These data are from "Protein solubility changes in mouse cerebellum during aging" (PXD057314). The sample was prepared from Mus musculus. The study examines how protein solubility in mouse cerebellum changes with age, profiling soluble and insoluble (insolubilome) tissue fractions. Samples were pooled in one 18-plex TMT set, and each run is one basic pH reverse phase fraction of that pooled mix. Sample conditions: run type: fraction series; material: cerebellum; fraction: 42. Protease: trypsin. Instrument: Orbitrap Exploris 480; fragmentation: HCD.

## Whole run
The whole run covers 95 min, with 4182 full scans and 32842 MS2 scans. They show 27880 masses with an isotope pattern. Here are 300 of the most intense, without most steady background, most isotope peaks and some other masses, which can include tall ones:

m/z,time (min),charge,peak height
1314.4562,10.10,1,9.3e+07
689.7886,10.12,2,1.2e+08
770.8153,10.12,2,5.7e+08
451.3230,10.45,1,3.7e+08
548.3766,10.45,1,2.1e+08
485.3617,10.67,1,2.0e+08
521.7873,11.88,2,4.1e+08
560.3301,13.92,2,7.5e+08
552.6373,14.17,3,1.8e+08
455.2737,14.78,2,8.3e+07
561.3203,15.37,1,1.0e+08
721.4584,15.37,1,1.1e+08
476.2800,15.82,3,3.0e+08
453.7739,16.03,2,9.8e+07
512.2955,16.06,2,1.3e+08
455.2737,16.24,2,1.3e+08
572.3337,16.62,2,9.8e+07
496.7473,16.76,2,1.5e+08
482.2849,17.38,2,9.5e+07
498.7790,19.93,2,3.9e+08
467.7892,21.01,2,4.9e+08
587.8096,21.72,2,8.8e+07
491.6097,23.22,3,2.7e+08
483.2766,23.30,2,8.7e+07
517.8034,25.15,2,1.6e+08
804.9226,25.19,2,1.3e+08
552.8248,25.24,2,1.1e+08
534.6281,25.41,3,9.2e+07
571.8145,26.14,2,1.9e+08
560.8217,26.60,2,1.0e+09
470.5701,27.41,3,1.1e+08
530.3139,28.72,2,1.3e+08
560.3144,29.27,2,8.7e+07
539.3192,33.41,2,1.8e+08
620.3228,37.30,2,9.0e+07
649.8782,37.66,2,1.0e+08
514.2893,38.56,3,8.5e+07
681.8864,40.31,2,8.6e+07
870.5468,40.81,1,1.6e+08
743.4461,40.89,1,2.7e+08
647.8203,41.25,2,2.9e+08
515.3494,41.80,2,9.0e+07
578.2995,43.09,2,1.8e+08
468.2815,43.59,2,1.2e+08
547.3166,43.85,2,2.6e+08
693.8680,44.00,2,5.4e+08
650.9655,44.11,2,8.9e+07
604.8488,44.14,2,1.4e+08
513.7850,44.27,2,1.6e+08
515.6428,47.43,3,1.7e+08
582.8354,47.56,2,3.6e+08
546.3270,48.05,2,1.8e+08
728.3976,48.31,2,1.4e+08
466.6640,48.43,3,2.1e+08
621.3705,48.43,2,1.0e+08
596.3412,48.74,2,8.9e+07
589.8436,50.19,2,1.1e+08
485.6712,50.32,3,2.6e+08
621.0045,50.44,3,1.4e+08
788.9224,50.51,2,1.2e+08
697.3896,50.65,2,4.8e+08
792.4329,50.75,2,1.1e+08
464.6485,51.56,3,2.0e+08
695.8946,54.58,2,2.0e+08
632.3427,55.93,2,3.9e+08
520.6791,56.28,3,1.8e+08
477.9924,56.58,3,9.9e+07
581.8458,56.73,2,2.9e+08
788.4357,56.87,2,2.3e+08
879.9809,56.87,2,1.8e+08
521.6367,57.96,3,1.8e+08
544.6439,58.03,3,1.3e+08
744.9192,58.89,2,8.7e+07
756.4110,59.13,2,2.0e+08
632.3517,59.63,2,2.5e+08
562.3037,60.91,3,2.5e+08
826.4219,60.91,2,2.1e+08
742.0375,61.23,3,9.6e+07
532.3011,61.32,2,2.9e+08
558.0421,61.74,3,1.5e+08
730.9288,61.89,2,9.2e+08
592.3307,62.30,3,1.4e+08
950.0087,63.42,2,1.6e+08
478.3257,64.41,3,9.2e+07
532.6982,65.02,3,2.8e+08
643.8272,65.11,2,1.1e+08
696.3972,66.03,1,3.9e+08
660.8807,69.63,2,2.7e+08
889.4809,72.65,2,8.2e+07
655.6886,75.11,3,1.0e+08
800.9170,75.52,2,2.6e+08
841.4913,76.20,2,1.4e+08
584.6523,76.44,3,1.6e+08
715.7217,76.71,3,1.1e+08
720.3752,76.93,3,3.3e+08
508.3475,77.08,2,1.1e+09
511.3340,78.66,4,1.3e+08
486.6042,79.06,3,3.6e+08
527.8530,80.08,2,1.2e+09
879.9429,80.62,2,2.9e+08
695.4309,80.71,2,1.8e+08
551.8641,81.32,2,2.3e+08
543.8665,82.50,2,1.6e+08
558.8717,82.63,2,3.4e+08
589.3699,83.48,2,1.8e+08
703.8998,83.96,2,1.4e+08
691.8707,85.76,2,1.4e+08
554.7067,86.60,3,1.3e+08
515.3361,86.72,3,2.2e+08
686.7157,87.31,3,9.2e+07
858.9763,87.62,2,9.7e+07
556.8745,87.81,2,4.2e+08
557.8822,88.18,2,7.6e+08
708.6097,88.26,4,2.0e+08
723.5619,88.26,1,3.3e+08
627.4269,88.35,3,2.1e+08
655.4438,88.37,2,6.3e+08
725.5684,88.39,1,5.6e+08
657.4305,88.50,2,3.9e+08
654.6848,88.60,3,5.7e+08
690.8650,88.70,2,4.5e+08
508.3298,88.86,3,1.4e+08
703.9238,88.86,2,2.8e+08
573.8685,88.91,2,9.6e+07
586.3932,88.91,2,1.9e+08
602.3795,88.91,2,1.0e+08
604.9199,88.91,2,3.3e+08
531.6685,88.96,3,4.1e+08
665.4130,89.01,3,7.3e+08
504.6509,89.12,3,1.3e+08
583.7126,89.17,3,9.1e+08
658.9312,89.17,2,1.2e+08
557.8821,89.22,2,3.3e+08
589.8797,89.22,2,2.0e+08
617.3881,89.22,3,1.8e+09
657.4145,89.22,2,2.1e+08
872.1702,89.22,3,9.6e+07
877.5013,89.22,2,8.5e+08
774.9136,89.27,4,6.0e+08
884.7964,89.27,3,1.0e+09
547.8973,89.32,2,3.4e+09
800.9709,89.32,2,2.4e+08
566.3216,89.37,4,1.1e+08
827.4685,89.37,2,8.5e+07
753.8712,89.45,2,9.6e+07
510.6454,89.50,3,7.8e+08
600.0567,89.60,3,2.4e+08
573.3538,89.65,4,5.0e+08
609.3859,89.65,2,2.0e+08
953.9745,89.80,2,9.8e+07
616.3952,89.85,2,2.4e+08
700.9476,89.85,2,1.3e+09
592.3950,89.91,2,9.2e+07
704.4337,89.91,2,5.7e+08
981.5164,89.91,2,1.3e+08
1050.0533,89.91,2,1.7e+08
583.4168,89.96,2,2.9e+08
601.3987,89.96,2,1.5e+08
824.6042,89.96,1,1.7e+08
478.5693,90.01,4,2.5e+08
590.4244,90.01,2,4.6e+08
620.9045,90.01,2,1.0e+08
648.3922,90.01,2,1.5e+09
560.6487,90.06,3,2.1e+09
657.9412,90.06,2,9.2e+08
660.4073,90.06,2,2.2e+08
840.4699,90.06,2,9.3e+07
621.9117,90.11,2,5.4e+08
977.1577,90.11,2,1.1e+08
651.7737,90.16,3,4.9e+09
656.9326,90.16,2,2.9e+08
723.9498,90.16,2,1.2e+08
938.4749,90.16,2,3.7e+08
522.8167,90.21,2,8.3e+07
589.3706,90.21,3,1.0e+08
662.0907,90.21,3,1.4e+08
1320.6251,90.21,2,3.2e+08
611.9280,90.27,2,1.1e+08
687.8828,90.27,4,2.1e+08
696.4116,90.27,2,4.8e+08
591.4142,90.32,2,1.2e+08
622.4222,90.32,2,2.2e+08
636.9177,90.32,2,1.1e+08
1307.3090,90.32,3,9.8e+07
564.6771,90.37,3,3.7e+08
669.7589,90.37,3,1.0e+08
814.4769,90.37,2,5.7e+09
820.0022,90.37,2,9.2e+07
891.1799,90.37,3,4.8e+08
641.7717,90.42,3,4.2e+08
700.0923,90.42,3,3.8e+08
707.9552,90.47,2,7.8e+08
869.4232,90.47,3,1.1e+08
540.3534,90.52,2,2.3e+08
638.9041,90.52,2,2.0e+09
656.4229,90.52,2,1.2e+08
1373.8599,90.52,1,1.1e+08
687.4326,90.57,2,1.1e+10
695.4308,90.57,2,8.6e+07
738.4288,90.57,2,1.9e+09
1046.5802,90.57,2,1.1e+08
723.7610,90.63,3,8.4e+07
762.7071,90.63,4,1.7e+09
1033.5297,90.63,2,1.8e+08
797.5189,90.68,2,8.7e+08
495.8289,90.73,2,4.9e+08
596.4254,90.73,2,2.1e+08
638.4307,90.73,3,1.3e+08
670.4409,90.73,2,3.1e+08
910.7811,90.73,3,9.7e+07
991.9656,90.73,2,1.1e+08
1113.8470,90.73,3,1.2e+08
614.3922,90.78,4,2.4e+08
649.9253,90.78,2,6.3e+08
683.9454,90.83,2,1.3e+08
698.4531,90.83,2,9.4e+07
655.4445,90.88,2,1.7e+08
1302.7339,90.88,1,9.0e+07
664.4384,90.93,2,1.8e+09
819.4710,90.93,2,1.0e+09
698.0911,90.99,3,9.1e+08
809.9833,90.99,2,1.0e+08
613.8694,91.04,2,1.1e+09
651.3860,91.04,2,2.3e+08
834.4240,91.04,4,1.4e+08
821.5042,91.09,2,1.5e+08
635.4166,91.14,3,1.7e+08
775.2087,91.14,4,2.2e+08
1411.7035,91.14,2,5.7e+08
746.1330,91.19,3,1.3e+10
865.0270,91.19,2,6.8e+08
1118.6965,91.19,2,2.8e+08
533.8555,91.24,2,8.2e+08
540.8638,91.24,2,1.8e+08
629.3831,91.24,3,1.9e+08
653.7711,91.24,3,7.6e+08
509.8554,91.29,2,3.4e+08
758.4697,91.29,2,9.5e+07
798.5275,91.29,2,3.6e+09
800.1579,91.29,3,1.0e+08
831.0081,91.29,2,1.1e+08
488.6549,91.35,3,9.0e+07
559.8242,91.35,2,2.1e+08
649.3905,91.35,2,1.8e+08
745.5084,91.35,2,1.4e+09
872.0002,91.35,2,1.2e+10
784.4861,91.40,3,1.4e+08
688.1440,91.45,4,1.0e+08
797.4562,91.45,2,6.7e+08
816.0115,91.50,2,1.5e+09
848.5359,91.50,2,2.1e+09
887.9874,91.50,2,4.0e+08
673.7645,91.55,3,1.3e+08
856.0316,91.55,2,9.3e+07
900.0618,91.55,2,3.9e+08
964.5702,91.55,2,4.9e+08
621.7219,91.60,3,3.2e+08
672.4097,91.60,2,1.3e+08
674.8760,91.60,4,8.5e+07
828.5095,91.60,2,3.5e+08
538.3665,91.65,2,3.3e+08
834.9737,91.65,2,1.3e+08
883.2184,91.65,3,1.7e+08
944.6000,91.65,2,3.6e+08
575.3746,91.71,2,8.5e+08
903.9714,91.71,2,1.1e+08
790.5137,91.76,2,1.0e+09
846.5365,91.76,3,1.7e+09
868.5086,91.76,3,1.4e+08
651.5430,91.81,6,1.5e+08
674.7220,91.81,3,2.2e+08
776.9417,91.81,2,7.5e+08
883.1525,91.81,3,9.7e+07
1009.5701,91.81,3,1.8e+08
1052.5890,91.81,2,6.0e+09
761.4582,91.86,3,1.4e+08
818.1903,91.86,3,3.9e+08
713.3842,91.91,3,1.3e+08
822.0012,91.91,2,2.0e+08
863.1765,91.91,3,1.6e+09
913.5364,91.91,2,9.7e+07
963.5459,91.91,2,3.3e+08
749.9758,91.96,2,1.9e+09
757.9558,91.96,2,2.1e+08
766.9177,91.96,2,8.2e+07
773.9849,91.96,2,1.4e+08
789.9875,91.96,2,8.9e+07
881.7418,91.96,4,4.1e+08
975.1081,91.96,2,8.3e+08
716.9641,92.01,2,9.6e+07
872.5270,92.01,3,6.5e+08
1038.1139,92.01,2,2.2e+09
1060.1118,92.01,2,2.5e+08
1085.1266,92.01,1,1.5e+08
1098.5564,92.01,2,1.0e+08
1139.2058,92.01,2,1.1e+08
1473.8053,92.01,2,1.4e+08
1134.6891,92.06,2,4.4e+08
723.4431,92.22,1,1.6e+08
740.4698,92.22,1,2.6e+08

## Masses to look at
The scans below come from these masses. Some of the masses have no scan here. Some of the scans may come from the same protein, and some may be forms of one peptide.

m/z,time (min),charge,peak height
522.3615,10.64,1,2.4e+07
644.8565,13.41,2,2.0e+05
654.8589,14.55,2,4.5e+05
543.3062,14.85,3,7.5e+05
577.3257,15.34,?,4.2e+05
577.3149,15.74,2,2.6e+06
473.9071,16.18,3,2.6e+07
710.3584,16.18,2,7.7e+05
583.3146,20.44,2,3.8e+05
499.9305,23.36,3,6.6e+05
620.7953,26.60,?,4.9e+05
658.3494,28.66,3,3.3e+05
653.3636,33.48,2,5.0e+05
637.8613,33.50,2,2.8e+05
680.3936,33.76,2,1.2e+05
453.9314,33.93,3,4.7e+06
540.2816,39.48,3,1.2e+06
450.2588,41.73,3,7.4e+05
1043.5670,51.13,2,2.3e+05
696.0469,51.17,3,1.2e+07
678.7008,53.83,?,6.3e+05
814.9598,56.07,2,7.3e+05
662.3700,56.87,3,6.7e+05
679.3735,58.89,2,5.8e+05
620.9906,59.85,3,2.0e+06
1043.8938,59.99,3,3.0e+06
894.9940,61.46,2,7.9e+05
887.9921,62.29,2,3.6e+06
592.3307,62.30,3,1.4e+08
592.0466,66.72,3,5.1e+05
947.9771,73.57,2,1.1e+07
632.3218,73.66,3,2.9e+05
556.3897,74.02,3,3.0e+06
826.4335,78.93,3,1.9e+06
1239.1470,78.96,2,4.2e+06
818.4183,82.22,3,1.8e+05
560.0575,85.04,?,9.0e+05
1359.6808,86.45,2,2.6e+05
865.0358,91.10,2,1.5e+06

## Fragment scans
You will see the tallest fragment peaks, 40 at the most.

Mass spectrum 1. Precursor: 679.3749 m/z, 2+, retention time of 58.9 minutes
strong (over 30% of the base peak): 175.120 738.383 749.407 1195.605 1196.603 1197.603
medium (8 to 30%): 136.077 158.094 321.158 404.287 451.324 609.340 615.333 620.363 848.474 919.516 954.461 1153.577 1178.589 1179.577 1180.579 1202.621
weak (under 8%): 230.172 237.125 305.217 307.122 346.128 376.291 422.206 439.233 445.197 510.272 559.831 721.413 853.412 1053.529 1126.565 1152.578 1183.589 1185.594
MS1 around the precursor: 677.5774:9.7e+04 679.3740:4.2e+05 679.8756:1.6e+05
Fragment assignments: 175.120 is y1 +R; 439.233 is y3 +TY; 510.272 is y4 +A; 609.340 is y5 +V; 738.383 is y6 +E; 853.412 is y7 +D; 954.461 is y8 +T; 404.287 is b1 +(+304.21)-V; 620.363 is b3 +TD; 749.407 is b4 +E; 848.474 is b5 +V; 919.516 is b6 +A; 158.094 is y1-NH3; 321.158 is y2-NH3; 422.206 is y3-NH3; 376.291 is a1; 721.413 is a4; 346.128 is int TDE; 445.197 is int TDEV; 136.077 is immonium Y; 305.217 is cleaved tag
Hits:
* (+304.21)-VTDEVATYR: high

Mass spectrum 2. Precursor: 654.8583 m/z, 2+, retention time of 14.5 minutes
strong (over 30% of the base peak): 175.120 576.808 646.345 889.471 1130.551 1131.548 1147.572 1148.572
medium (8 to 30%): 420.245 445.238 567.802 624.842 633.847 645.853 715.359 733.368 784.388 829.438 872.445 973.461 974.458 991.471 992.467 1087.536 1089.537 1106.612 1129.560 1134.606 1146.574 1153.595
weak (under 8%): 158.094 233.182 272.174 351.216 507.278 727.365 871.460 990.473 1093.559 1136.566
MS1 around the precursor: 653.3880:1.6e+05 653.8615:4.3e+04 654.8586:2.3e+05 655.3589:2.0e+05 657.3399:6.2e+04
Fragment assignments: 175.120 is y1 +R; 889.471 is y8; 445.238 is y8(2+); 420.245 is b1 +(+304.21)-D; 507.278 is b2 +S; 727.365 is b4 +YG; 784.388 is b5 +G; 1134.606 is b8 +PPR; 567.802 is b8(2+); 158.094 is y1-NH3; 871.460 is y8-H2O; 872.445 is y8-NH3; 645.853 is p-H2O(2+); 646.345 is p-NH3(2+); 351.216 is int PPR
Hits:
* (+304.21)-DSYGGPPRR: high

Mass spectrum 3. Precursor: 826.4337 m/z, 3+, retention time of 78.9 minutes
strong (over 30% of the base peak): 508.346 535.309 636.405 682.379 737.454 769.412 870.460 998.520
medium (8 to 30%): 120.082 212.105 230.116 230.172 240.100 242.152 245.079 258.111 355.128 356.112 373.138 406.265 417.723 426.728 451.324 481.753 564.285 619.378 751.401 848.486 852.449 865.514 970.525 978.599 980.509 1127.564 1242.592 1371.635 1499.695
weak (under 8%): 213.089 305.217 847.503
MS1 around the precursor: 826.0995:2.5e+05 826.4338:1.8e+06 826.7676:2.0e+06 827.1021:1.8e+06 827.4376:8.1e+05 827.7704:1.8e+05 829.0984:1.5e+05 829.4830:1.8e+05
Fragment assignments: 451.324 is y1 +K(+304.21); 508.346 is y2 +G; 636.405 is y3 +Q; 737.454 is y4 +T; 865.514 is y5 +Q; 978.599 is y6 +L; 406.265 is b1 +(+304.21)-T; 535.309 is b2 +E; 682.379 is b3 +F; 769.412 is b4 +S; 870.460 is b5 +T; 998.520 is b6 +Q; 1127.564 is b7 +E; 1242.592 is b8 +D; 1371.635 is b9 +E; 1499.695 is b10 +Q; 619.378 is y3-NH3; 847.503 is y5-H2O; 848.486 is y5-NH3; 751.401 is b4-H2O; 852.449 is b5-H2O; 980.509 is b6-H2O; 970.525 is a6; 212.105 is int TQ-H2O; 230.116 is int TQ; 240.100 is int QE-H2O; 242.152 is int QL; 245.079 is int ED; 258.111 is int QE; 355.128 is int QED-H2O; 373.138 is int QED; 120.082 is immonium F; 305.217 is cleaved tag
Hits:
* (+304.21)-TEFSTQEDEQLQTQGK(+304.21): high

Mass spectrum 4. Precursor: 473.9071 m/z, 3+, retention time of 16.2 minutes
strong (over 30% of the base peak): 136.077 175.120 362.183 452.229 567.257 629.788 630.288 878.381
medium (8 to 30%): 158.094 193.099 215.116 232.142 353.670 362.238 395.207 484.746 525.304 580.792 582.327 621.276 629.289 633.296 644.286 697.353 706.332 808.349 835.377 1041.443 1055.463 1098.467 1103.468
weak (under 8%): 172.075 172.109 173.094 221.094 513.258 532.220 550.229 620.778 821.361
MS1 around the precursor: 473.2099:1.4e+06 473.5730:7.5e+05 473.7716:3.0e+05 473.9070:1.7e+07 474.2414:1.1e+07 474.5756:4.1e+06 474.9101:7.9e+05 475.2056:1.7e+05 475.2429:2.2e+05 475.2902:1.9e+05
Fragment assignments: 175.120 is y1 +R; 232.142 is y2 +G; 395.207 is y3 +Y; 452.229 is y4 +G; 567.257 is y5 +D; 362.183 is y6(2+) +R; 362.238 is b1 +(+304.21)-G; 525.304 is b2 +Y; 582.327 is b3 +G; 697.353 is b4 +D; 484.746 is b6(2+) +RD; 513.258 is b7(2+) +G; 158.094 is y1-NH3; 215.116 is y2-NH3; 550.229 is y5-NH3; 706.332 is y6-NH3; 353.670 is y6-NH3(2+); 821.361 is y7-NH3; 878.381 is y8-NH3; 1041.443 is y9-NH3; 193.099 is int YG-CO; 221.094 is int YG; 136.077 is immonium Y
Hits:
* (+304.21)-GYGDRDGYGR: high

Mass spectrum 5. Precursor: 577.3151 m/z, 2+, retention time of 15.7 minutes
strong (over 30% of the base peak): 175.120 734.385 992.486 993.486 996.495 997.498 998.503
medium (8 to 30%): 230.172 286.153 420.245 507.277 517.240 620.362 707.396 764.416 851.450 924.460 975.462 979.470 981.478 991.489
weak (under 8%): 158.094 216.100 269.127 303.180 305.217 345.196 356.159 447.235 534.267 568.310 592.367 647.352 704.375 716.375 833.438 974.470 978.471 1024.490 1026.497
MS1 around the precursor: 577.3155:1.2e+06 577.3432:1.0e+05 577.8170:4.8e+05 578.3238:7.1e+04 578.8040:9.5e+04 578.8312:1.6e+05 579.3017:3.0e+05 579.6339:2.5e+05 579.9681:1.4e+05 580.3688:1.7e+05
Fragment assignments: 175.120 is y1 +R; 303.180 is y2 +Q; 447.235 is y4 +GS; 534.267 is y5 +S; 647.352 is y6 +L; 734.385 is y7 +S; 420.245 is b1 +(+304.21)-D; 507.277 is b2 +S; 620.362 is b3 +L; 707.396 is b4 +S; 764.416 is b5 +G; 851.450 is b6 +S; 158.094 is y1-NH3; 286.153 is y2-NH3; 517.240 is y5-NH3; 716.375 is y7-H2O; 833.438 is b6-H2O; 592.367 is a3; 568.310 is p-H2O(2+); 305.217 is cleaved tag
Hits:
* (+304.21)-DSLSGSQR: high

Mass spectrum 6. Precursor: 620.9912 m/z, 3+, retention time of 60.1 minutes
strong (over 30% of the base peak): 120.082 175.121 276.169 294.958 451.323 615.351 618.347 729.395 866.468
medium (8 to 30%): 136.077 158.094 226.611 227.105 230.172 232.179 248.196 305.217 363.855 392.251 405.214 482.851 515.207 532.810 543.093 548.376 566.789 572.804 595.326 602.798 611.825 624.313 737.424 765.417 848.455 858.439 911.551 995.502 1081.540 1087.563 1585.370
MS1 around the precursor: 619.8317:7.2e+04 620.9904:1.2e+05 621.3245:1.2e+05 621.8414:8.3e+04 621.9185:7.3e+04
Fragment assignments: 175.121 is y1 +R; 276.169 is y2 +T; 405.214 is y3 +E; 615.351 is y5 +PL; 729.395 is y6 +N; 858.439 is y7 +E; 995.502 is y8 +H; 392.251 is b1 +(+304.21)-S; 618.347 is b3 +PE; 765.417 is b4 +F; 866.468 is b5 +T; 566.789 is b7(2+) +HE; 158.094 is y1-NH3; 848.455 is b5-H2O; 737.424 is a4; 227.105 is int PE; 120.082 is immonium F; 305.217 is cleaved tag
Hits:
* (+304.21)-SPEFTHENPLETR: high

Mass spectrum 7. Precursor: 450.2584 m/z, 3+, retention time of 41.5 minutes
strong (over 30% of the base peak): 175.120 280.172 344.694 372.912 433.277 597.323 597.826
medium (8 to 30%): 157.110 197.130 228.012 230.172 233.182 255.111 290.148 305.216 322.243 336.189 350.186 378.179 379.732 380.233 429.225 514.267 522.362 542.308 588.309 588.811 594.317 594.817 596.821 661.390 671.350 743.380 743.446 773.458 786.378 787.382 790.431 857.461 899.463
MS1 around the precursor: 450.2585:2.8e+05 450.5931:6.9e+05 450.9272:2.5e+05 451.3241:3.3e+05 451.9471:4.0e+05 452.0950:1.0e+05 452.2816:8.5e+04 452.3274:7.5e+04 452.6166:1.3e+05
Fragment assignments: 175.120 is y1 +R; 290.148 is y2 +D; 280.172 is y4(2+) +LR; 344.694 is y5(2+) +E; 433.277 is b1 +(+304.21)-Q; 661.390 is b3 +LD; 790.431 is b4 +E; 157.110 is y1-H2O; 429.225 is y3-NH3; 542.308 is y4-NH3; 671.350 is y5-NH3; 786.378 is y6-NH3; 899.463 is y7-NH3; 514.267 is int DELR; 305.216 is cleaved tag
Hits:
* (+304.21)-QLDELRDR: high

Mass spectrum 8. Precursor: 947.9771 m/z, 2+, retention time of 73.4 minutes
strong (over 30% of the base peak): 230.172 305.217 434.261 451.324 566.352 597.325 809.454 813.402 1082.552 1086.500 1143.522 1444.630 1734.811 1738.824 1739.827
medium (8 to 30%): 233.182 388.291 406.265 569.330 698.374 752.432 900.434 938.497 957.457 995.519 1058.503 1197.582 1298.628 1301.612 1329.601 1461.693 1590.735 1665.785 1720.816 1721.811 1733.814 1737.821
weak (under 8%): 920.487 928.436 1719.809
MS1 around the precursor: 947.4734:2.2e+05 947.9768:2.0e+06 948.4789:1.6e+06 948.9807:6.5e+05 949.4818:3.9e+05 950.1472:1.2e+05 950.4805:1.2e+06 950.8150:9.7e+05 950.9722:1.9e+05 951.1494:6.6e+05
Fragment assignments: 451.324 is y1 +K(+304.21); 566.352 is y2 +D; 752.432 is y3 +W; 809.454 is y4 +G; 938.497 is y5 +E; 995.519 is y6 +G; 1082.552 is y7 +S; 1197.582 is y8 +D; 1298.628 is y9 +T; 1461.693 is y10 +Y; 434.261 is b1 +(+304.21)-E; 597.325 is b2 +Y; 698.374 is b3 +T; 813.402 is b4 +D; 900.434 is b5 +S; 957.457 is b6 +G; 1086.500 is b7 +E; 1143.522 is b8 +G; 1329.601 is b9 +W; 1444.630 is b10 +D; 920.487 is y5-H2O; 406.265 is a1; 569.330 is a2; 1058.503 is a7; 1301.612 is a9; 305.217 is cleaved tag
Hits:
* (+304.21)-EYTDSGEGWDK(+304.21): high

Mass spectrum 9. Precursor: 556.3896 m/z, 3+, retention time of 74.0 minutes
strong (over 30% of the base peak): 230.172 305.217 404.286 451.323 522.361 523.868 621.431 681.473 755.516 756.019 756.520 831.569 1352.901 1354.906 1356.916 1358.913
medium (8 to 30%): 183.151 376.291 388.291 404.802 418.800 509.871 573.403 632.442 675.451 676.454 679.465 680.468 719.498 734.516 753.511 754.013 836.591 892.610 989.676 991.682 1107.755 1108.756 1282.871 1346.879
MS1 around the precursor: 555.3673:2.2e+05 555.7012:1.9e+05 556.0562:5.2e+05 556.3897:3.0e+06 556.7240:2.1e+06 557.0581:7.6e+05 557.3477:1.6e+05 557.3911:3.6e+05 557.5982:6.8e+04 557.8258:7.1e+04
Fragment assignments: 451.323 is y1 +K(+304.21); 522.361 is y2 +A; 621.431 is y3 +V; 734.516 is y4 +I; 831.569 is y5 +P; 632.442 is y6(2+) +K(+304.21); 404.286 is b1 +(+304.21)-V; 836.591 is b2 +K(+304.21); 418.800 is b2(2+); 523.868 is b4(2+) +PI; 573.403 is b5(2+) +V; 376.291 is a1; 305.217 is cleaved tag
Hits:
* (+304.21)-VK(+304.21)PIVAK(+304.21): high

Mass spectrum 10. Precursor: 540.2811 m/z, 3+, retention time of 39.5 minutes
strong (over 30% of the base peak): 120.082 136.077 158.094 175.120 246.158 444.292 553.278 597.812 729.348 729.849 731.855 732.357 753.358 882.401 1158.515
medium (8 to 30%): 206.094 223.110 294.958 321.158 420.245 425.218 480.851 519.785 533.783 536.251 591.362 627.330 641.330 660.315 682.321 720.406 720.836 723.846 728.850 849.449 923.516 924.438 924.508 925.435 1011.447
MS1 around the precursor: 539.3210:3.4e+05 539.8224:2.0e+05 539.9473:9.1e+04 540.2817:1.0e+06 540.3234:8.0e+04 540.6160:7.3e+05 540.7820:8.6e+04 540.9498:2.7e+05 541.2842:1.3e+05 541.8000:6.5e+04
Fragment assignments: 175.120 is y1 +R; 425.218 is y3 +SY; 553.278 is y4 +Q; 682.321 is y5 +E; 753.358 is y6 +A; 882.401 is y7 +E; 1011.447 is y8 +E; 1158.515 is y9 +F; 533.783 is b6(2+); 597.812 is b7(2+) +Q; 641.330 is b8(2+) +S; 158.094 is y1-NH3; 321.158 is y2-NH3; 536.251 is y4-NH3; 591.362 is b2-NH3; 720.406 is b3-NH3; 849.449 is b4-NH3; 120.082 is immonium F; 136.077 is immonium Y
Hits:
* (+304.21)-RFEEAEQSYR: high

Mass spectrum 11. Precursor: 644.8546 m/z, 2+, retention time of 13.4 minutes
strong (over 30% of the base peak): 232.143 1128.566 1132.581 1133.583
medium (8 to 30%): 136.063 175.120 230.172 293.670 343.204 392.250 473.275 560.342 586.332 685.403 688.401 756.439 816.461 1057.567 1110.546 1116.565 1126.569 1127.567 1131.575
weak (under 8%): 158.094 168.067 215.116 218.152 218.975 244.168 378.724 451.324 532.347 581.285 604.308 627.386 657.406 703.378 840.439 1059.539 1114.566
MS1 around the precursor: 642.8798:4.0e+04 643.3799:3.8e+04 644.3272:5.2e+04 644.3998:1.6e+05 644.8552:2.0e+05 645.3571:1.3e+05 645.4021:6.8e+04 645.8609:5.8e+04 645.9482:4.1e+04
Fragment assignments: 175.120 is y1 +R; 232.143 is y2 +G; 604.308 is y6; 703.378 is y7 +V; 840.439 is y8 +H; 392.250 is b1 +(+304.21)-S; 586.332 is b3 +GH; 685.403 is b4 +V; 756.439 is b5 +A; 378.724 is b5(2+); 1057.567 is b8 +VSD; 158.094 is y1-NH3; 215.116 is y2-NH3; 657.406 is a4
Hits:
* (+304.21)-SGHVAVSDGR: high

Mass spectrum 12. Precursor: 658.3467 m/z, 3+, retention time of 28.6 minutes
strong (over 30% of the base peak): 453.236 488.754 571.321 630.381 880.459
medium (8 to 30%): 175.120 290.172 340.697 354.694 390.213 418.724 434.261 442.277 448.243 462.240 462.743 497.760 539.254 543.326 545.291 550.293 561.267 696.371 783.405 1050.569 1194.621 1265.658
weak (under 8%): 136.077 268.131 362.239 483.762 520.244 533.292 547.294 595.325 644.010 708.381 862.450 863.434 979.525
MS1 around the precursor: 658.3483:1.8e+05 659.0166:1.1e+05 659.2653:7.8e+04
Fragment assignments: 175.120 is y1 +R; 595.325 is y5; 696.371 is y6 +T; 783.405 is y7 +S; 880.459 is y8 +P; 979.525 is y9 +V; 1050.569 is y10 +A; 1194.621 is y12 +GS; 1265.658 is y13 +A; 434.261 is b1 +(+304.21)-E; 571.321 is b2 +H; 708.381 is b3 +H; 354.694 is b3(2+); 390.213 is b4(2+) +A; 418.724 is b5(2+) +G; 462.240 is b6(2+) +S; 497.760 is b7(2+) +A; 547.294 is b8(2+) +V; 862.450 is y8-H2O; 863.434 is y8-NH3; 453.236 is b6-H2O(2+); 488.754 is b7-H2O(2+); 543.326 is a2; 520.244 is int PSTYA; 136.077 is immonium Y; 462.743 is b6(2+) 13C
Hits:
* (+304.21)-EHHAGSAVPSTYAVSR: high

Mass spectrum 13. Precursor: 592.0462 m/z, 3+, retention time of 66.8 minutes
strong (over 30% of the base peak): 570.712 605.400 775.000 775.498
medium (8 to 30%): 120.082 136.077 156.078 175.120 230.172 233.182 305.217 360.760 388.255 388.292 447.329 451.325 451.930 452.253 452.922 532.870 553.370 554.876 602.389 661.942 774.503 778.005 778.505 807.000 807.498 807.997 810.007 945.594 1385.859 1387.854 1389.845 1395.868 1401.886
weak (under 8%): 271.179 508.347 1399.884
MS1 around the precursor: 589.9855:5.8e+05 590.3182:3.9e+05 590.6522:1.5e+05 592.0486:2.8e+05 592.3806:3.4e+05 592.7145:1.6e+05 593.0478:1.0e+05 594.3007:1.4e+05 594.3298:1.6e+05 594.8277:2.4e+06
Fragment assignments: 451.325 is y1 +K(+304.21); 508.347 is y2 +G; 605.400 is y3 +P; 554.876 is y5(2+) +AK(+304.21); 661.942 is y7(2+) +IT; 452.253 is b1 +(+304.21)-M(+15.99); 602.389 is b3-CH4SO; 570.712 is p-CH4SO(3+); 305.217 is cleaved tag
Hits:
* (+304.21)-M(+15.99)ITAK(+304.21)PGK(+304.21): high

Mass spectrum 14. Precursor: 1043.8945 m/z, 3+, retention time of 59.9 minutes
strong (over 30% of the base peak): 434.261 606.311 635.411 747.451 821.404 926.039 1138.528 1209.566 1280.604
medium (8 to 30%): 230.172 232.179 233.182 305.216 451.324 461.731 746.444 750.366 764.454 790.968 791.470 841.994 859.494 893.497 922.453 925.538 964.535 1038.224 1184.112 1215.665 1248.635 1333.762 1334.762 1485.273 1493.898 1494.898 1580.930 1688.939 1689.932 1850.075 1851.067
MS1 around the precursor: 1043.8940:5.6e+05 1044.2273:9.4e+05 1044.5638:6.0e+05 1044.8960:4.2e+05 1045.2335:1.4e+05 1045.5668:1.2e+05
Fragment assignments: 451.324 is y1 +K(+304.21); 635.411 is y3 +PS; 764.454 is y4 +E; 893.497 is y5 +E; 964.535 is y6 +A; 1493.898 is y8 +PK(+304.21); 747.451 is y8(2+); 1580.930 is y9 +S; 790.968 is y9(2+); 1850.075 is y12 +PAT; 925.538 is y12(2+); 434.261 is b1 +(+304.21)-E; 606.311 is b3 +GD; 750.366 is b5 +GS; 821.404 is b6 +A; 922.453 is b7 +T; 1138.528 is b9 +TD; 1209.566 is b10 +A; 1280.604 is b11 +A; 746.444 is y4-H2O; 1038.224 is p-NH3(3+); 859.494 is int PK(+304.21)AEE; 305.216 is cleaved tag; 791.470 is y9(2+) 13C; 926.039 is y12(2+) 13C; 1494.898 is y8 13C; 1851.067 is y12 13C
Hits:
* (+304.21)-EGDGSATTDAAPATSPK(+304.21)AEEPSK(+304.21): high

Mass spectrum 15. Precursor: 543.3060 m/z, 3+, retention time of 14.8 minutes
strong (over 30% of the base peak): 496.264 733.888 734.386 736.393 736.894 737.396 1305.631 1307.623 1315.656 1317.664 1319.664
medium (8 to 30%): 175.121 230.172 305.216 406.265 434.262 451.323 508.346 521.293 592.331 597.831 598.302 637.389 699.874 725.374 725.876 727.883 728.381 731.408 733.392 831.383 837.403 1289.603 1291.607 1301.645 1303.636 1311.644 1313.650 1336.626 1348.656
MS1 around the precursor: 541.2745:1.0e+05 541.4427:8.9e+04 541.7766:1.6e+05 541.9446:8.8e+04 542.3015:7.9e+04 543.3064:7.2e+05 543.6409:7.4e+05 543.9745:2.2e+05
Fragment assignments: 451.323 is y1 +K(+304.21); 508.346 is y2 +G; 637.389 is y3 +E; 597.831 is y8(2+); 434.262 is b1 +(+304.21)-E; 521.293 is b2 +S; 592.331 is b3 +A; 496.264 is b6(2+) +RQD; 731.408 is b4-NH3; 406.265 is a1; 305.216 is cleaved tag
Hits:
* (+304.21)-ESARQDEGK(+304.21): high

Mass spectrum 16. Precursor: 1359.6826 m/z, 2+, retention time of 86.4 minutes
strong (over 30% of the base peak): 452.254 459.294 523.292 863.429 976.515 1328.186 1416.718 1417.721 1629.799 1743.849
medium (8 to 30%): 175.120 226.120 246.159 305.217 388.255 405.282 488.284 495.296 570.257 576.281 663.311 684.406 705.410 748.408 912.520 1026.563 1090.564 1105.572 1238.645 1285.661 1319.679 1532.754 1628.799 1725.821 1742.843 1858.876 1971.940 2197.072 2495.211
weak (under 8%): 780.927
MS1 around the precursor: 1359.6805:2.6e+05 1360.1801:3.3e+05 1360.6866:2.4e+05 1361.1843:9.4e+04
Fragment assignments: 175.120 is y1 +R; 246.159 is y2 +A; 576.281 is y5 +NSE; 663.311 is y6 +S; 863.429 is y8 +SI; 1416.718 is y13; 1628.799 is y15 +PD; 452.254 is b1 +(+304.21)-M(+15.99); 523.292 is b2 +A; 748.408 is b4 +PQ; 976.515 is b6 +LD; 1090.564 is b7 +N; 1742.843 is b13; 459.294 is b2-CH4SO; 684.406 is b4-CH4SO; 912.520 is b6-CH4SO; 1026.563 is b7-CH4SO; 1238.645 is b9-CH4SO; 1725.821 is b13-NH3; 495.296 is a2; 226.120 is int PQ; 305.217 is cleaved tag; 1417.721 is y13 13C; 1629.799 is y15 13C; 1743.849 is b13 13C
Hits:
* (+304.21)-M(+15.99)APQLDNPDSPQQISISNSEAR: high

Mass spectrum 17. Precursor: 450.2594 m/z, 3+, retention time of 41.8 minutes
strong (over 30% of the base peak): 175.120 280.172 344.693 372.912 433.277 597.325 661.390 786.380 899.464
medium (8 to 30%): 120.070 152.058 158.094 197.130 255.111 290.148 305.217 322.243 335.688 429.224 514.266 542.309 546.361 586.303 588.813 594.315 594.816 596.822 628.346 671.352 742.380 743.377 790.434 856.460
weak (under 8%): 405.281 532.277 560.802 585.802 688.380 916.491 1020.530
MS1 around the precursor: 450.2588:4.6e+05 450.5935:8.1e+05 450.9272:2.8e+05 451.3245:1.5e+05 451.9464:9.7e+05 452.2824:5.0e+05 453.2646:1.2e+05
Same precursor as scan 7 and at about the same time. Recurring here: scan 7's b1, b3, b4, y1, y2, y4(2+) and y5(2+).
Fragment assignments: 175.120 is y1 +R; 290.148 is y2 +D; 280.172 is y4(2+) +LR; 688.380 is y5 +E; 344.693 is y5(2+); 916.491 is y7 +LD; 433.277 is b1 +(+304.21)-Q; 546.361 is b2 +L; 661.390 is b3 +D; 790.434 is b4 +E; 158.094 is y1-NH3; 429.224 is y3-NH3; 542.309 is y4-NH3; 671.352 is y5-NH3; 335.688 is y5-H2O(2+); 786.380 is y6-NH3; 899.464 is y7-NH3; 405.281 is a1; 514.266 is int DELR; 305.217 is cleaved tag
Hits:
* (+304.21)-QLDELRDR: high

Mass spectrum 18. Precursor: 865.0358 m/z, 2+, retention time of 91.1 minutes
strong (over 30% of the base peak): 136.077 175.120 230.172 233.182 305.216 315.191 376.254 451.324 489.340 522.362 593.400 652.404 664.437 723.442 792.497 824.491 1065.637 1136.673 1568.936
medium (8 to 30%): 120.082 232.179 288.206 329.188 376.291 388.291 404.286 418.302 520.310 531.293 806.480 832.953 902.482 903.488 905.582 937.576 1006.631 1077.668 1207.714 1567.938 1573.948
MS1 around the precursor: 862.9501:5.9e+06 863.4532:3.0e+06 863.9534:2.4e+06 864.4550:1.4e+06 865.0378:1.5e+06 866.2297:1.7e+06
Fragment assignments: 451.324 is y1 +K(+304.21); 522.362 is y2 +A; 593.400 is y3 +A; 664.437 is y4 +A; 792.497 is y5 +Q; 905.582 is y6 +L; 1006.631 is y7 +T; 1077.668 is y8 +A; 376.254 is b1 +(+304.21)-A; 489.340 is b2 +L; 652.404 is b3 +Y; 723.442 is b4 +A; 824.491 is b5 +T; 937.576 is b6 +L; 1065.637 is b7 +Q; 1136.673 is b8 +A; 1207.714 is b9 +A; 806.480 is b5-H2O; 136.077 is immonium Y; 305.216 is cleaved tag
Hits:
* (+304.21)-ALYATLQAAAK(+304.21): high

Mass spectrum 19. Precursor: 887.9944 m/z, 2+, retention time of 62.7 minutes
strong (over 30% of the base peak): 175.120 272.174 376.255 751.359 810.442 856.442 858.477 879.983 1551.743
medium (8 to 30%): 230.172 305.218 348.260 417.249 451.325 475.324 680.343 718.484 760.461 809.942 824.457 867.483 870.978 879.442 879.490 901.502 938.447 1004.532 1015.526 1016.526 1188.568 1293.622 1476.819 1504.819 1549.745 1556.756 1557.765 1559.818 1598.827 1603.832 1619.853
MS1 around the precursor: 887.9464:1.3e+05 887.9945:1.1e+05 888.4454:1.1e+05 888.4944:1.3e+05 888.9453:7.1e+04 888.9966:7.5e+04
Fragment assignments: 175.120 is y1 +R; 272.174 is y2 +P; 1015.526 is y8; 376.255 is b1 +(+304.21)-A; 475.324 is b2 +V; 760.461 is b5 +LGD; 1004.532 is b7 +DE; 348.260 is a1; 305.218 is cleaved tag
Hits:
* (+304.21)-AVLGDDEITREPR: high

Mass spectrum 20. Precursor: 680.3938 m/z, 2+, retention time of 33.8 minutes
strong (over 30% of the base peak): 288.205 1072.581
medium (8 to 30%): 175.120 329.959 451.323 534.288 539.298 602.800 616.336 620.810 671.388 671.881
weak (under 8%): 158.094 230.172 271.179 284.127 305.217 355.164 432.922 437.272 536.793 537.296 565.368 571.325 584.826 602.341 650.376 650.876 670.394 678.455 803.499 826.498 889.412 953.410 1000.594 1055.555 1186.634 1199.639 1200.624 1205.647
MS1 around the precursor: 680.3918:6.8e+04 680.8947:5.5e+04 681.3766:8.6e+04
Fragment assignments: 175.120 is y1 +R; 288.205 is y2 +L; 571.325 is y5 +PAD; 670.394 is y6 +V; 826.498 is y7 +R; 534.288 is b3 +(+304.21)-GGD; 1072.581 is b8; 536.793 is b8(2+); 158.094 is y1-NH3; 271.179 is y2-NH3; 1055.555 is b8-NH3; 584.826 is b9-NH3(2+); 671.388 is p-H2O(2+); 671.881 is p-NH3(2+); 284.127 is int PAD; 305.217 is cleaved tag
Hits:
* (+304.21)-GGDRVPADLR: medium
* (+304.21)-GGDRVPADIR: very low

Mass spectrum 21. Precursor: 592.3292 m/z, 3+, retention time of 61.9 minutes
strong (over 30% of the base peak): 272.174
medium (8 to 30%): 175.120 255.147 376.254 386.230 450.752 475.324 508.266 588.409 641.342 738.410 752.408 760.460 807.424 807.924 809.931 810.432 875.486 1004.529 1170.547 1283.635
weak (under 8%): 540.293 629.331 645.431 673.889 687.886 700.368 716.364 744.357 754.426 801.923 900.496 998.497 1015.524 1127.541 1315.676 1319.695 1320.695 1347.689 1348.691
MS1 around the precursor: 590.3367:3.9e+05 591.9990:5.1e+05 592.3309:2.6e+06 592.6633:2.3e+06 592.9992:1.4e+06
Same neutral mass as scan 19, in a different charge state. Recurring here: scan 19's b1, b2, b5, b7, y1, y2 and y8.
Fragment assignments: 175.120 is y1 +R; 272.174 is y2 +P; 386.230 is y6(2+); 900.496 is y7 +E; 450.752 is y7(2+); 1015.524 is y8 +D; 508.266 is y8(2+); 700.368 is y12(2+); 376.254 is b1 +(+304.21)-A; 475.324 is b2 +V; 588.409 is b3 +L; 645.431 is b4 +G; 760.460 is b5 +D; 875.486 is b6 +D; 1004.529 is b7 +E; 687.886 is b10(2+) +ITR; 752.408 is b11(2+) +E; 255.147 is y2-NH3; 540.293 is y4-NH3; 641.342 is y5-NH3; 754.426 is y6-NH3; 998.497 is y8-NH3; 1170.547 is y10-NH3; 1283.635 is y11-NH3
Hits:
* (+304.21)-AVLGDDEITREPR: high

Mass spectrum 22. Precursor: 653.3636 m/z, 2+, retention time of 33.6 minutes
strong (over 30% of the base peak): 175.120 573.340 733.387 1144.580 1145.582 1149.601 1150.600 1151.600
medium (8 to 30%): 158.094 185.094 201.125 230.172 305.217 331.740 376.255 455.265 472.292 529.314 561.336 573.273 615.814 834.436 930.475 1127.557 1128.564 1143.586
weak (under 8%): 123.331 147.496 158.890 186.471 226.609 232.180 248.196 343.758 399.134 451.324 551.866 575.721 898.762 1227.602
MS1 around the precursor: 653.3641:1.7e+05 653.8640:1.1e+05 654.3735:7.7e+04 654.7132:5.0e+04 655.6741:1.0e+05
Fragment assignments: 175.120 is y1 +R; 472.292 is y4 +PSL; 573.340 is y5 +T; 930.475 is y9; 376.255 is b1 +(+304.21)-A; 561.336 is b3 +GQ; 733.387 is b5 +GD; 834.436 is b6 +T; 158.094 is y1-NH3; 455.265 is y4-NH3; 305.217 is cleaved tag
Hits:
* (+304.21)-AGQGDTPSLR: fairly high

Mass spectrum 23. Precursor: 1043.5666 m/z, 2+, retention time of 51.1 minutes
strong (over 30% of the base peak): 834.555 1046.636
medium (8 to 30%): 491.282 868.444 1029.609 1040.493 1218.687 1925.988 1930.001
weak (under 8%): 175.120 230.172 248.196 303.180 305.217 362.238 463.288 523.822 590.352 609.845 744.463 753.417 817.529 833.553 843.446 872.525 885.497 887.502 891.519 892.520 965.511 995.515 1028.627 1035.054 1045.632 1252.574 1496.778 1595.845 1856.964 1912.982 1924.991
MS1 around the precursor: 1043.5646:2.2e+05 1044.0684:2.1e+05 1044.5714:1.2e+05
Fragment assignments: 175.120 is y1 +R; 303.180 is y2 +Q; 834.555 is y4 +K(+304.21)V; 1046.636 is y6 +PD; 523.822 is y6(2+); 1218.687 is y8 +GD; 609.845 is y8(2+); 1496.778 is y10 +YD; 1595.845 is y11 +V; 362.238 is b1 +(+304.21)-G; 491.282 is b2 +E; 590.352 is b3 +V; 753.417 is b4 +Y; 868.444 is b5 +D; 1040.493 is b7 +GD; 1252.574 is b9 +PD; 817.529 is y4-NH3; 1028.627 is y6-H2O; 1029.609 is y6-NH3; 463.288 is a2; 1035.054 is p-NH3(2+); 744.463 is int PDK(+304.21)V; 872.525 is int PDK(+304.21)VQ; 305.217 is cleaved tag
Hits:
* (+304.21)-GEVYDGDPDK(+304.21)VQR: high

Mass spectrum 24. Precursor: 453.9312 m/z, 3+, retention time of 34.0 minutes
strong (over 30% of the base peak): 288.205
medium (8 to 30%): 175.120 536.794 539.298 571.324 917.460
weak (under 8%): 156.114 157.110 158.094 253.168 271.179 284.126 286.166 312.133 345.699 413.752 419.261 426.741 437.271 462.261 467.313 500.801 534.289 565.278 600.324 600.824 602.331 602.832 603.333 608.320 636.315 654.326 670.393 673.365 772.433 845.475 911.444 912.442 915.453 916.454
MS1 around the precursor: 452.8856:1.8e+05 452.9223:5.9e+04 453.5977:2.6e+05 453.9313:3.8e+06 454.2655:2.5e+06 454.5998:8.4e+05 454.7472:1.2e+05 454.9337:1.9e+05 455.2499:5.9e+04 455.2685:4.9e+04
Fragment assignments: 175.120 is y1 +R; 288.205 is y2 +L; 571.324 is y5 +PAD; 286.166 is y5(2+); 670.393 is y6 +V; 413.752 is y7(2+) +R; 419.261 is b2 +(+304.21)-GG; 534.289 is b3 +D; 345.699 is b4(2+) +R; 536.794 is b8(2+); 157.110 is y1-H2O; 158.094 is y1-NH3; 271.179 is y2-NH3; 462.261 is y8-H2O(2+); 673.365 is b4-NH3; 772.433 is b5-NH3; 284.126 is int PAD
Hits:
* (+304.21)-GGDRVPADLR: medium
* (+304.21)-GGDRVPADIR: very low

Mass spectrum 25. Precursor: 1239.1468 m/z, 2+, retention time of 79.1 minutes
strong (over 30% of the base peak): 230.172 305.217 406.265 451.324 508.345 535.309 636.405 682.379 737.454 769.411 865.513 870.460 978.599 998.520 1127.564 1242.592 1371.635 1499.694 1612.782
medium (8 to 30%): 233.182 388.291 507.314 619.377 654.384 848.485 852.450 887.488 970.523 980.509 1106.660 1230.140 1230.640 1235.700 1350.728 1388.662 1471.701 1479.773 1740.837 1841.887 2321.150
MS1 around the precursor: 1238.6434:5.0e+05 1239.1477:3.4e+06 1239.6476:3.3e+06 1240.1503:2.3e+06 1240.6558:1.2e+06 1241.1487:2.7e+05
Same neutral mass as scan 3, in a different charge state and at about the same time. The peaks in common include that scan's b9, b10, y1, y2, y3, y4, y5 and y6.
Fragment assignments: 451.324 is y1 +K(+304.21); 508.345 is y2 +G; 636.405 is y3 +Q; 737.454 is y4 +T; 865.513 is y5 +Q; 978.599 is y6 +L; 1106.660 is y7 +Q; 1235.700 is y8 +E; 1350.728 is y9 +D; 1479.773 is y10 +E; 406.265 is b1 +(+304.21)-T; 535.309 is b2 +E; 682.379 is b3 +F; 769.411 is b4 +S; 870.460 is b5 +T; 998.520 is b6 +Q; 1127.564 is b7 +E; 1242.592 is b8 +D; 1371.635 is b9 +E; 1499.694 is b10 +Q; 1612.782 is b11 +L; 1740.837 is b12 +Q; 1841.887 is b13 +T; 619.377 is y3-NH3; 848.485 is y5-NH3; 852.450 is b5-H2O; 980.509 is b6-H2O; 507.314 is a2; 654.384 is a3; 970.523 is a6; 1471.701 is a10; 1230.140 is p-H2O(2+); 1230.640 is p-NH3(2+); 305.217 is cleaved tag
Hits:
* (+304.21)-TEFSTQEDEQLQTQGK(+304.21): high

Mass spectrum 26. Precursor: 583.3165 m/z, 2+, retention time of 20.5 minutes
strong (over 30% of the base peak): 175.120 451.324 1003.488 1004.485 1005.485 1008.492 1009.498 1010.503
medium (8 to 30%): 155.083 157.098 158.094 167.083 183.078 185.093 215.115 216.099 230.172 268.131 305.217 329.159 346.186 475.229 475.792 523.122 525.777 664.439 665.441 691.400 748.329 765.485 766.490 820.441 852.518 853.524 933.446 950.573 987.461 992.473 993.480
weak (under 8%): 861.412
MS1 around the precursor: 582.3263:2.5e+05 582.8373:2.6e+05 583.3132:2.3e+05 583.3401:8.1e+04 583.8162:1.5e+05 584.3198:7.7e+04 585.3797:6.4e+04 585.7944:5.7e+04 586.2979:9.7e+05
Fragment assignments: 175.120 is y1 +R; 346.186 is y3 +NG; 475.229 is y4 +E; 748.329 is y7 +GSE; 691.400 is b4; 820.441 is b5 +E; 158.094 is y1-NH3; 215.115 is y2-NH3; 329.159 is y3-NH3; 305.217 is cleaved tag
Hits:
* (+304.21)-LGSEENGR: high

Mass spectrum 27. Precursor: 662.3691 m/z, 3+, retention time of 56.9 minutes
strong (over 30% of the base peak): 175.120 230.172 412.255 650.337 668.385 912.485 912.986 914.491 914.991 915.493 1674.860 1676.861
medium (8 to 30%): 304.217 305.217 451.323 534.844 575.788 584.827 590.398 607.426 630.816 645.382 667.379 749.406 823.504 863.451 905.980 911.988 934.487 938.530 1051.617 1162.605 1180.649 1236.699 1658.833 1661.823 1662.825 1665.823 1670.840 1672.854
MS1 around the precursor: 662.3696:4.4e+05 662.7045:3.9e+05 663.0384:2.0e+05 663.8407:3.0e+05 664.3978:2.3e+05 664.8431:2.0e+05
Fragment assignments: 175.120 is y1 +R; 607.426 is y2 +K(+304.21); 304.217 is y2(2+); 823.504 is y4 +SE; 412.255 is y4(2+); 938.530 is y5 +D; 1051.617 is y6 +L; 1236.699 is y8 +NA; 668.385 is y9(2+) +V; 650.337 is b3 +(+304.21)-TED; 749.406 is b4 +V; 863.451 is b5 +N; 934.487 is b6 +A; 1162.605 is b8 +LD; 590.398 is y2-NH3; 305.217 is cleaved tag
Hits:
* (+304.21)-TEDVNALDSEK(+304.21)R: high

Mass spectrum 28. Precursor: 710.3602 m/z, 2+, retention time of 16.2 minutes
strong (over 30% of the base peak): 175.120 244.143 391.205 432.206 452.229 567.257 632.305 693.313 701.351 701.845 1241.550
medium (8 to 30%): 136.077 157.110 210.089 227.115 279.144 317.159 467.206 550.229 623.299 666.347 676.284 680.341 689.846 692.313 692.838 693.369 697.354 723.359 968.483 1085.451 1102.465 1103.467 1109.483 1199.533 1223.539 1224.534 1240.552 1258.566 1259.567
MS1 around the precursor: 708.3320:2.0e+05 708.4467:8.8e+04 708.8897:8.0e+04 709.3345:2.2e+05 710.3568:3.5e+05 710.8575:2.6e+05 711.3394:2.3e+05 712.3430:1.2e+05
Same neutral mass as scan 4, in a different charge state and at about the same time. Shared peaks include that scan's b4, y1, y4 and y5.
Fragment assignments: 175.120 is y1 +R; 452.229 is y4 +GYG; 567.257 is y5 +D; 723.359 is y6 +R; 697.354 is b4; 968.483 is b6 +RD; 623.299 is b9(2+) +GYG; 157.110 is y1-H2O; 550.229 is y5-NH3; 701.351 is p-H2O(2+); 701.845 is p-NH3(2+); 136.077 is immonium Y
Hits:
* (+304.21)-GYGDRDGYGR: fairly high

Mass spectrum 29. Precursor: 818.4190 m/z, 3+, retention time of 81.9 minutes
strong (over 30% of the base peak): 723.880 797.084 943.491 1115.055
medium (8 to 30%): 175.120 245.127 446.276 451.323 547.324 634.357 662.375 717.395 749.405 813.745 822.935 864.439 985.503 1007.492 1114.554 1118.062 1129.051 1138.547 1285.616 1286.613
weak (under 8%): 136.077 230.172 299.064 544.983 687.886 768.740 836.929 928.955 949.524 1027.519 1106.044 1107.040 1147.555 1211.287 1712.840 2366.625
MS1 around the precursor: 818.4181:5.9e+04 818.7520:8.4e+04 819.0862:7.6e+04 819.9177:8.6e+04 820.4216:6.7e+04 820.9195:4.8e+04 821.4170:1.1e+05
Fragment assignments: 175.120 is y1 +R; 446.276 is y4 +ALS; 547.324 is y5 +T; 634.357 is y6 +S; 1007.492 is y9 +PEM(+15.99); 662.375 is b3 +(+304.21)-DLE; 749.405 is b4 +S; 949.524 is b6 +LS; 723.880 is b10(2+); 836.929 is b12(2+) +PE; 245.127 is y2-NH3; 717.395 is y7-CH4SO; 943.491 is y9-CH4SO; 797.084 is p-CH4SO(3+)
Hits:
* (+304.21)-DLESLSPREDPEM(+15.99)STALSR: high

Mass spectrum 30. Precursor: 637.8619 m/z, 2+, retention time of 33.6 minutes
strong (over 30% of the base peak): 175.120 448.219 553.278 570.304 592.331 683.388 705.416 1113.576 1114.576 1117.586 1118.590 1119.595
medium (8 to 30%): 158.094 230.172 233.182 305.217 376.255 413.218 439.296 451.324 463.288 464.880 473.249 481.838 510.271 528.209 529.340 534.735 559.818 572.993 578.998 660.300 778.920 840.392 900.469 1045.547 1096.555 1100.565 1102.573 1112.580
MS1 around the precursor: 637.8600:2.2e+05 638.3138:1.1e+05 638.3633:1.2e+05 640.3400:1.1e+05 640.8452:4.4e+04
Fragment assignments: 175.120 is y1 +R; 473.249 is y5; 570.304 is y6 +P; 683.388 is y7 +L; 376.255 is b1 +(+304.21)-A; 463.288 is b2 +S; 592.331 is b3 +E; 705.416 is b4 +L; 158.094 is y1-NH3; 553.278 is y6-NH3; 305.217 is cleaved tag
Hits:
* (+304.21)-ASELPPGSGR: high

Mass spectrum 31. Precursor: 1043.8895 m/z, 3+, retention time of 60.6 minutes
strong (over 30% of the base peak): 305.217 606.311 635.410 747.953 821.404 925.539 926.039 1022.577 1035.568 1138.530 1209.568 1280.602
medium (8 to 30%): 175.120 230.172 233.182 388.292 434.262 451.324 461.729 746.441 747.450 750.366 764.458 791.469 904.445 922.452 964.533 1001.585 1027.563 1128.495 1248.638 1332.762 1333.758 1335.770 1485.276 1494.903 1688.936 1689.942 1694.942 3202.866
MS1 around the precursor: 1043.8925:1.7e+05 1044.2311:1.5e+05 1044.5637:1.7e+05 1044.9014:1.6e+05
Same precursor as scan 14. Shared peaks include scan 14's b10, b11, y1, y3, y4, y6, y8(2+) and y12(2+).
Fragment assignments: 451.324 is y1 +K(+304.21); 635.410 is y3 +PS; 764.458 is y4 +E; 964.533 is y6 +AE; 747.450 is y8(2+) +PK(+304.21); 925.539 is y12(2+); 434.262 is b1 +(+304.21)-E; 606.311 is b3 +GD; 750.366 is b5 +GS; 821.404 is b6 +A; 922.452 is b7 +T; 1138.530 is b9 +TD; 1209.568 is b10 +A; 1280.602 is b11 +A; 746.441 is y4-H2O; 904.445 is b7-H2O; 305.217 is cleaved tag; 926.039 is y12(2+) 13C
Hits:
* (+304.21)-EGDGSATTDAAPATSPK(+304.21)AEEPSK(+304.21): high

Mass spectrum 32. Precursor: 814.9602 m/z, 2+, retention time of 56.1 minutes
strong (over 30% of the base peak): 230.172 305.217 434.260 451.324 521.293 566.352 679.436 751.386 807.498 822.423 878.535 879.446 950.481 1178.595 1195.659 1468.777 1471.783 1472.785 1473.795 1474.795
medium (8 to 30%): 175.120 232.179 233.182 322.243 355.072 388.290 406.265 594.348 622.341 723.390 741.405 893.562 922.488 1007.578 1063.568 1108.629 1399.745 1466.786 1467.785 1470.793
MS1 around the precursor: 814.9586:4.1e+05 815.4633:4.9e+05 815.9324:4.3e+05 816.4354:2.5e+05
Fragment assignments: 451.324 is y1 +K(+304.21); 566.352 is y2 +D; 679.436 is y3 +L; 807.498 is y5 +GA; 878.535 is y6 +A; 1007.578 is y7 +E; 1108.629 is y8 +T; 1195.659 is y9 +S; 434.260 is b1 +(+304.21)-E; 521.293 is b2 +S; 622.341 is b3 +T; 751.386 is b4 +E; 822.423 is b5 +A; 879.446 is b6 +G; 950.481 is b7 +A; 1063.568 is b8 +L; 1178.595 is b9 +D; 406.265 is a1; 594.348 is a3; 723.390 is a4; 922.488 is a7; 305.217 is cleaved tag
Hits:
* (+304.21)-ESTEAGALDK(+304.21): high

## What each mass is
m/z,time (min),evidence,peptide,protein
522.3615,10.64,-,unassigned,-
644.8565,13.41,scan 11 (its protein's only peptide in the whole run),(+304.21)-SGHVAVSDGR,Klhdc2 (rests on one peptide)
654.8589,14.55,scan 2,(+304.21)-DSYGGPPRR,Rbmxl1
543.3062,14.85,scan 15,(+304.21)-ESARQDEGK(+304.21),Gap43
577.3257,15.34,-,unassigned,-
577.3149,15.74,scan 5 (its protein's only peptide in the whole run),(+304.21)-DSLSGSQR,Tsc1 (rests on one peptide)
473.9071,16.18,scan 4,(+304.21)-GYGDRDGYGR,Rbmxl1
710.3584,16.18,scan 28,(+304.21)-GYGDRDGYGR,Rbmxl1
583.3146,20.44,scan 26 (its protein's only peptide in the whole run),(+304.21)-LGSEENGR,Pcdhgc5 (rests on one peptide)
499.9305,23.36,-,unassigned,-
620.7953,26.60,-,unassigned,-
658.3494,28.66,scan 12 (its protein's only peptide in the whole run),(+304.21)-EHHAGSAVPSTYAVSR,Fbxo41 (rests on one peptide)
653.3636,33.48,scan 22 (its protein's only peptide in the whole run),(+304.21)-AGQGDTPSLR,Shc4 (rests on one peptide)
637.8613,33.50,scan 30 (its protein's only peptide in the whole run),(+304.21)-ASELPPGSGR,Flad1 (rests on one peptide)
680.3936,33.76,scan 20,(+304.21)-GGDRVPADLR (I or L uncertain),Atp1a2 (or a close relative)
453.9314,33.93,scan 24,(+304.21)-GGDRVPADLR (I or L uncertain),Atp1a2 (or a close relative)
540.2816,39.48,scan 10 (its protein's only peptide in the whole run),(+304.21)-RFEEAEQSYR,Tmtc4 (rests on one peptide)
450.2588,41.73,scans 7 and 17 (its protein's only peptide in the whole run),(+304.21)-QLDELRDR,Rad50 (rests on one peptide)
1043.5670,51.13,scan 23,(+304.21)-GEVYDGDPDK(+304.21)VQR,Timm44
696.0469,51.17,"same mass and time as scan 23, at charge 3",(+304.21)-GEVYDGDPDK(+304.21)VQR,Timm44
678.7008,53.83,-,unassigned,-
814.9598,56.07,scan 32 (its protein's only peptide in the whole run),(+304.21)-ESTEAGALDK(+304.21),Cul7 (rests on one peptide)
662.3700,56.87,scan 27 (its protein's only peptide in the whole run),(+304.21)-TEDVNALDSEK(+304.21)R,Ankrd44 (rests on one peptide)
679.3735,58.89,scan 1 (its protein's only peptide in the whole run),(+304.21)-VTDEVATYR,Tent4b (rests on one peptide)
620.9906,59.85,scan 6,(+304.21)-SPEFTHENPLETR,Atp1a2
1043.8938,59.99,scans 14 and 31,(+304.21)-EGDGSATTDAAPATSPK(+304.21)AEEPSK(+304.21),Gap43
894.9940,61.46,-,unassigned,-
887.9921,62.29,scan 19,(+304.21)-AVLGDDEITREPR,Dlg1
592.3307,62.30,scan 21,(+304.21)-AVLGDDEITREPR,Dlg1
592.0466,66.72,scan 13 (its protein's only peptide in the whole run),(+304.21)-M(+15.99)ITAK(+304.21)PGK(+304.21),Prkra (rests on one peptide)
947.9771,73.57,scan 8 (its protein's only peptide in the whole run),(+304.21)-EYTDSGEGWDK(+304.21),Uncharacterized protein (Q9D927) (rests on one peptide)
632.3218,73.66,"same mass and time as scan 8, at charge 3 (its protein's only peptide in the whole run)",(+304.21)-EYTDSGEGWDK(+304.21),Uncharacterized protein (Q9D927) (rests on one peptide)
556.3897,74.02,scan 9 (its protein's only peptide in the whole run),(+304.21)-VK(+304.21)PIVAK(+304.21),Gcn1 (rests on one peptide)
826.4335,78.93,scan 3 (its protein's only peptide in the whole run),(+304.21)-TEFSTQEDEQLQTQGK(+304.21),Phyhd1 (rests on one peptide)
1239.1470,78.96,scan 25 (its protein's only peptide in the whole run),(+304.21)-TEFSTQEDEQLQTQGK(+304.21),Phyhd1 (rests on one peptide)
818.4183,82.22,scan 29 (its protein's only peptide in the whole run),(+304.21)-DLESLSPREDPEM(+15.99)STALSR,Fam131b (rests on one peptide)
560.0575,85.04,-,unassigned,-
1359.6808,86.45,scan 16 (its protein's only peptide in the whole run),(+304.21)-M(+15.99)APQLDNPDSPQQISISNSEAR,Lama2 (rests on one peptide)
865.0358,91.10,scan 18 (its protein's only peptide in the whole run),(+304.21)-ALYATLQAAAK(+304.21),Pnma8b (rests on one peptide)

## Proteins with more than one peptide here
- Scans 2, 4 and 28: 2 peptides of RNA binding motif protein, X-linked-like-1 (Rbmxl1, Q91VM5). These scans cover residues 185-193 and 256-265 of its 388 residues.
- Scans 6, 20 and 24: 2 peptides of Sodium/potassium-transporting ATPase subunit alpha-2 (Atp1a2, Q6PIE5). These scans cover residues 193-202 and 226-238 of its 1020 residues. 1 of the peptides could also come from a close relative.
- Scans 14, 15 and 31: 2 peptides of Neuromodulin (Gap43, P06837). These scans cover residues 82-104 and 209-217 of its 227 residues.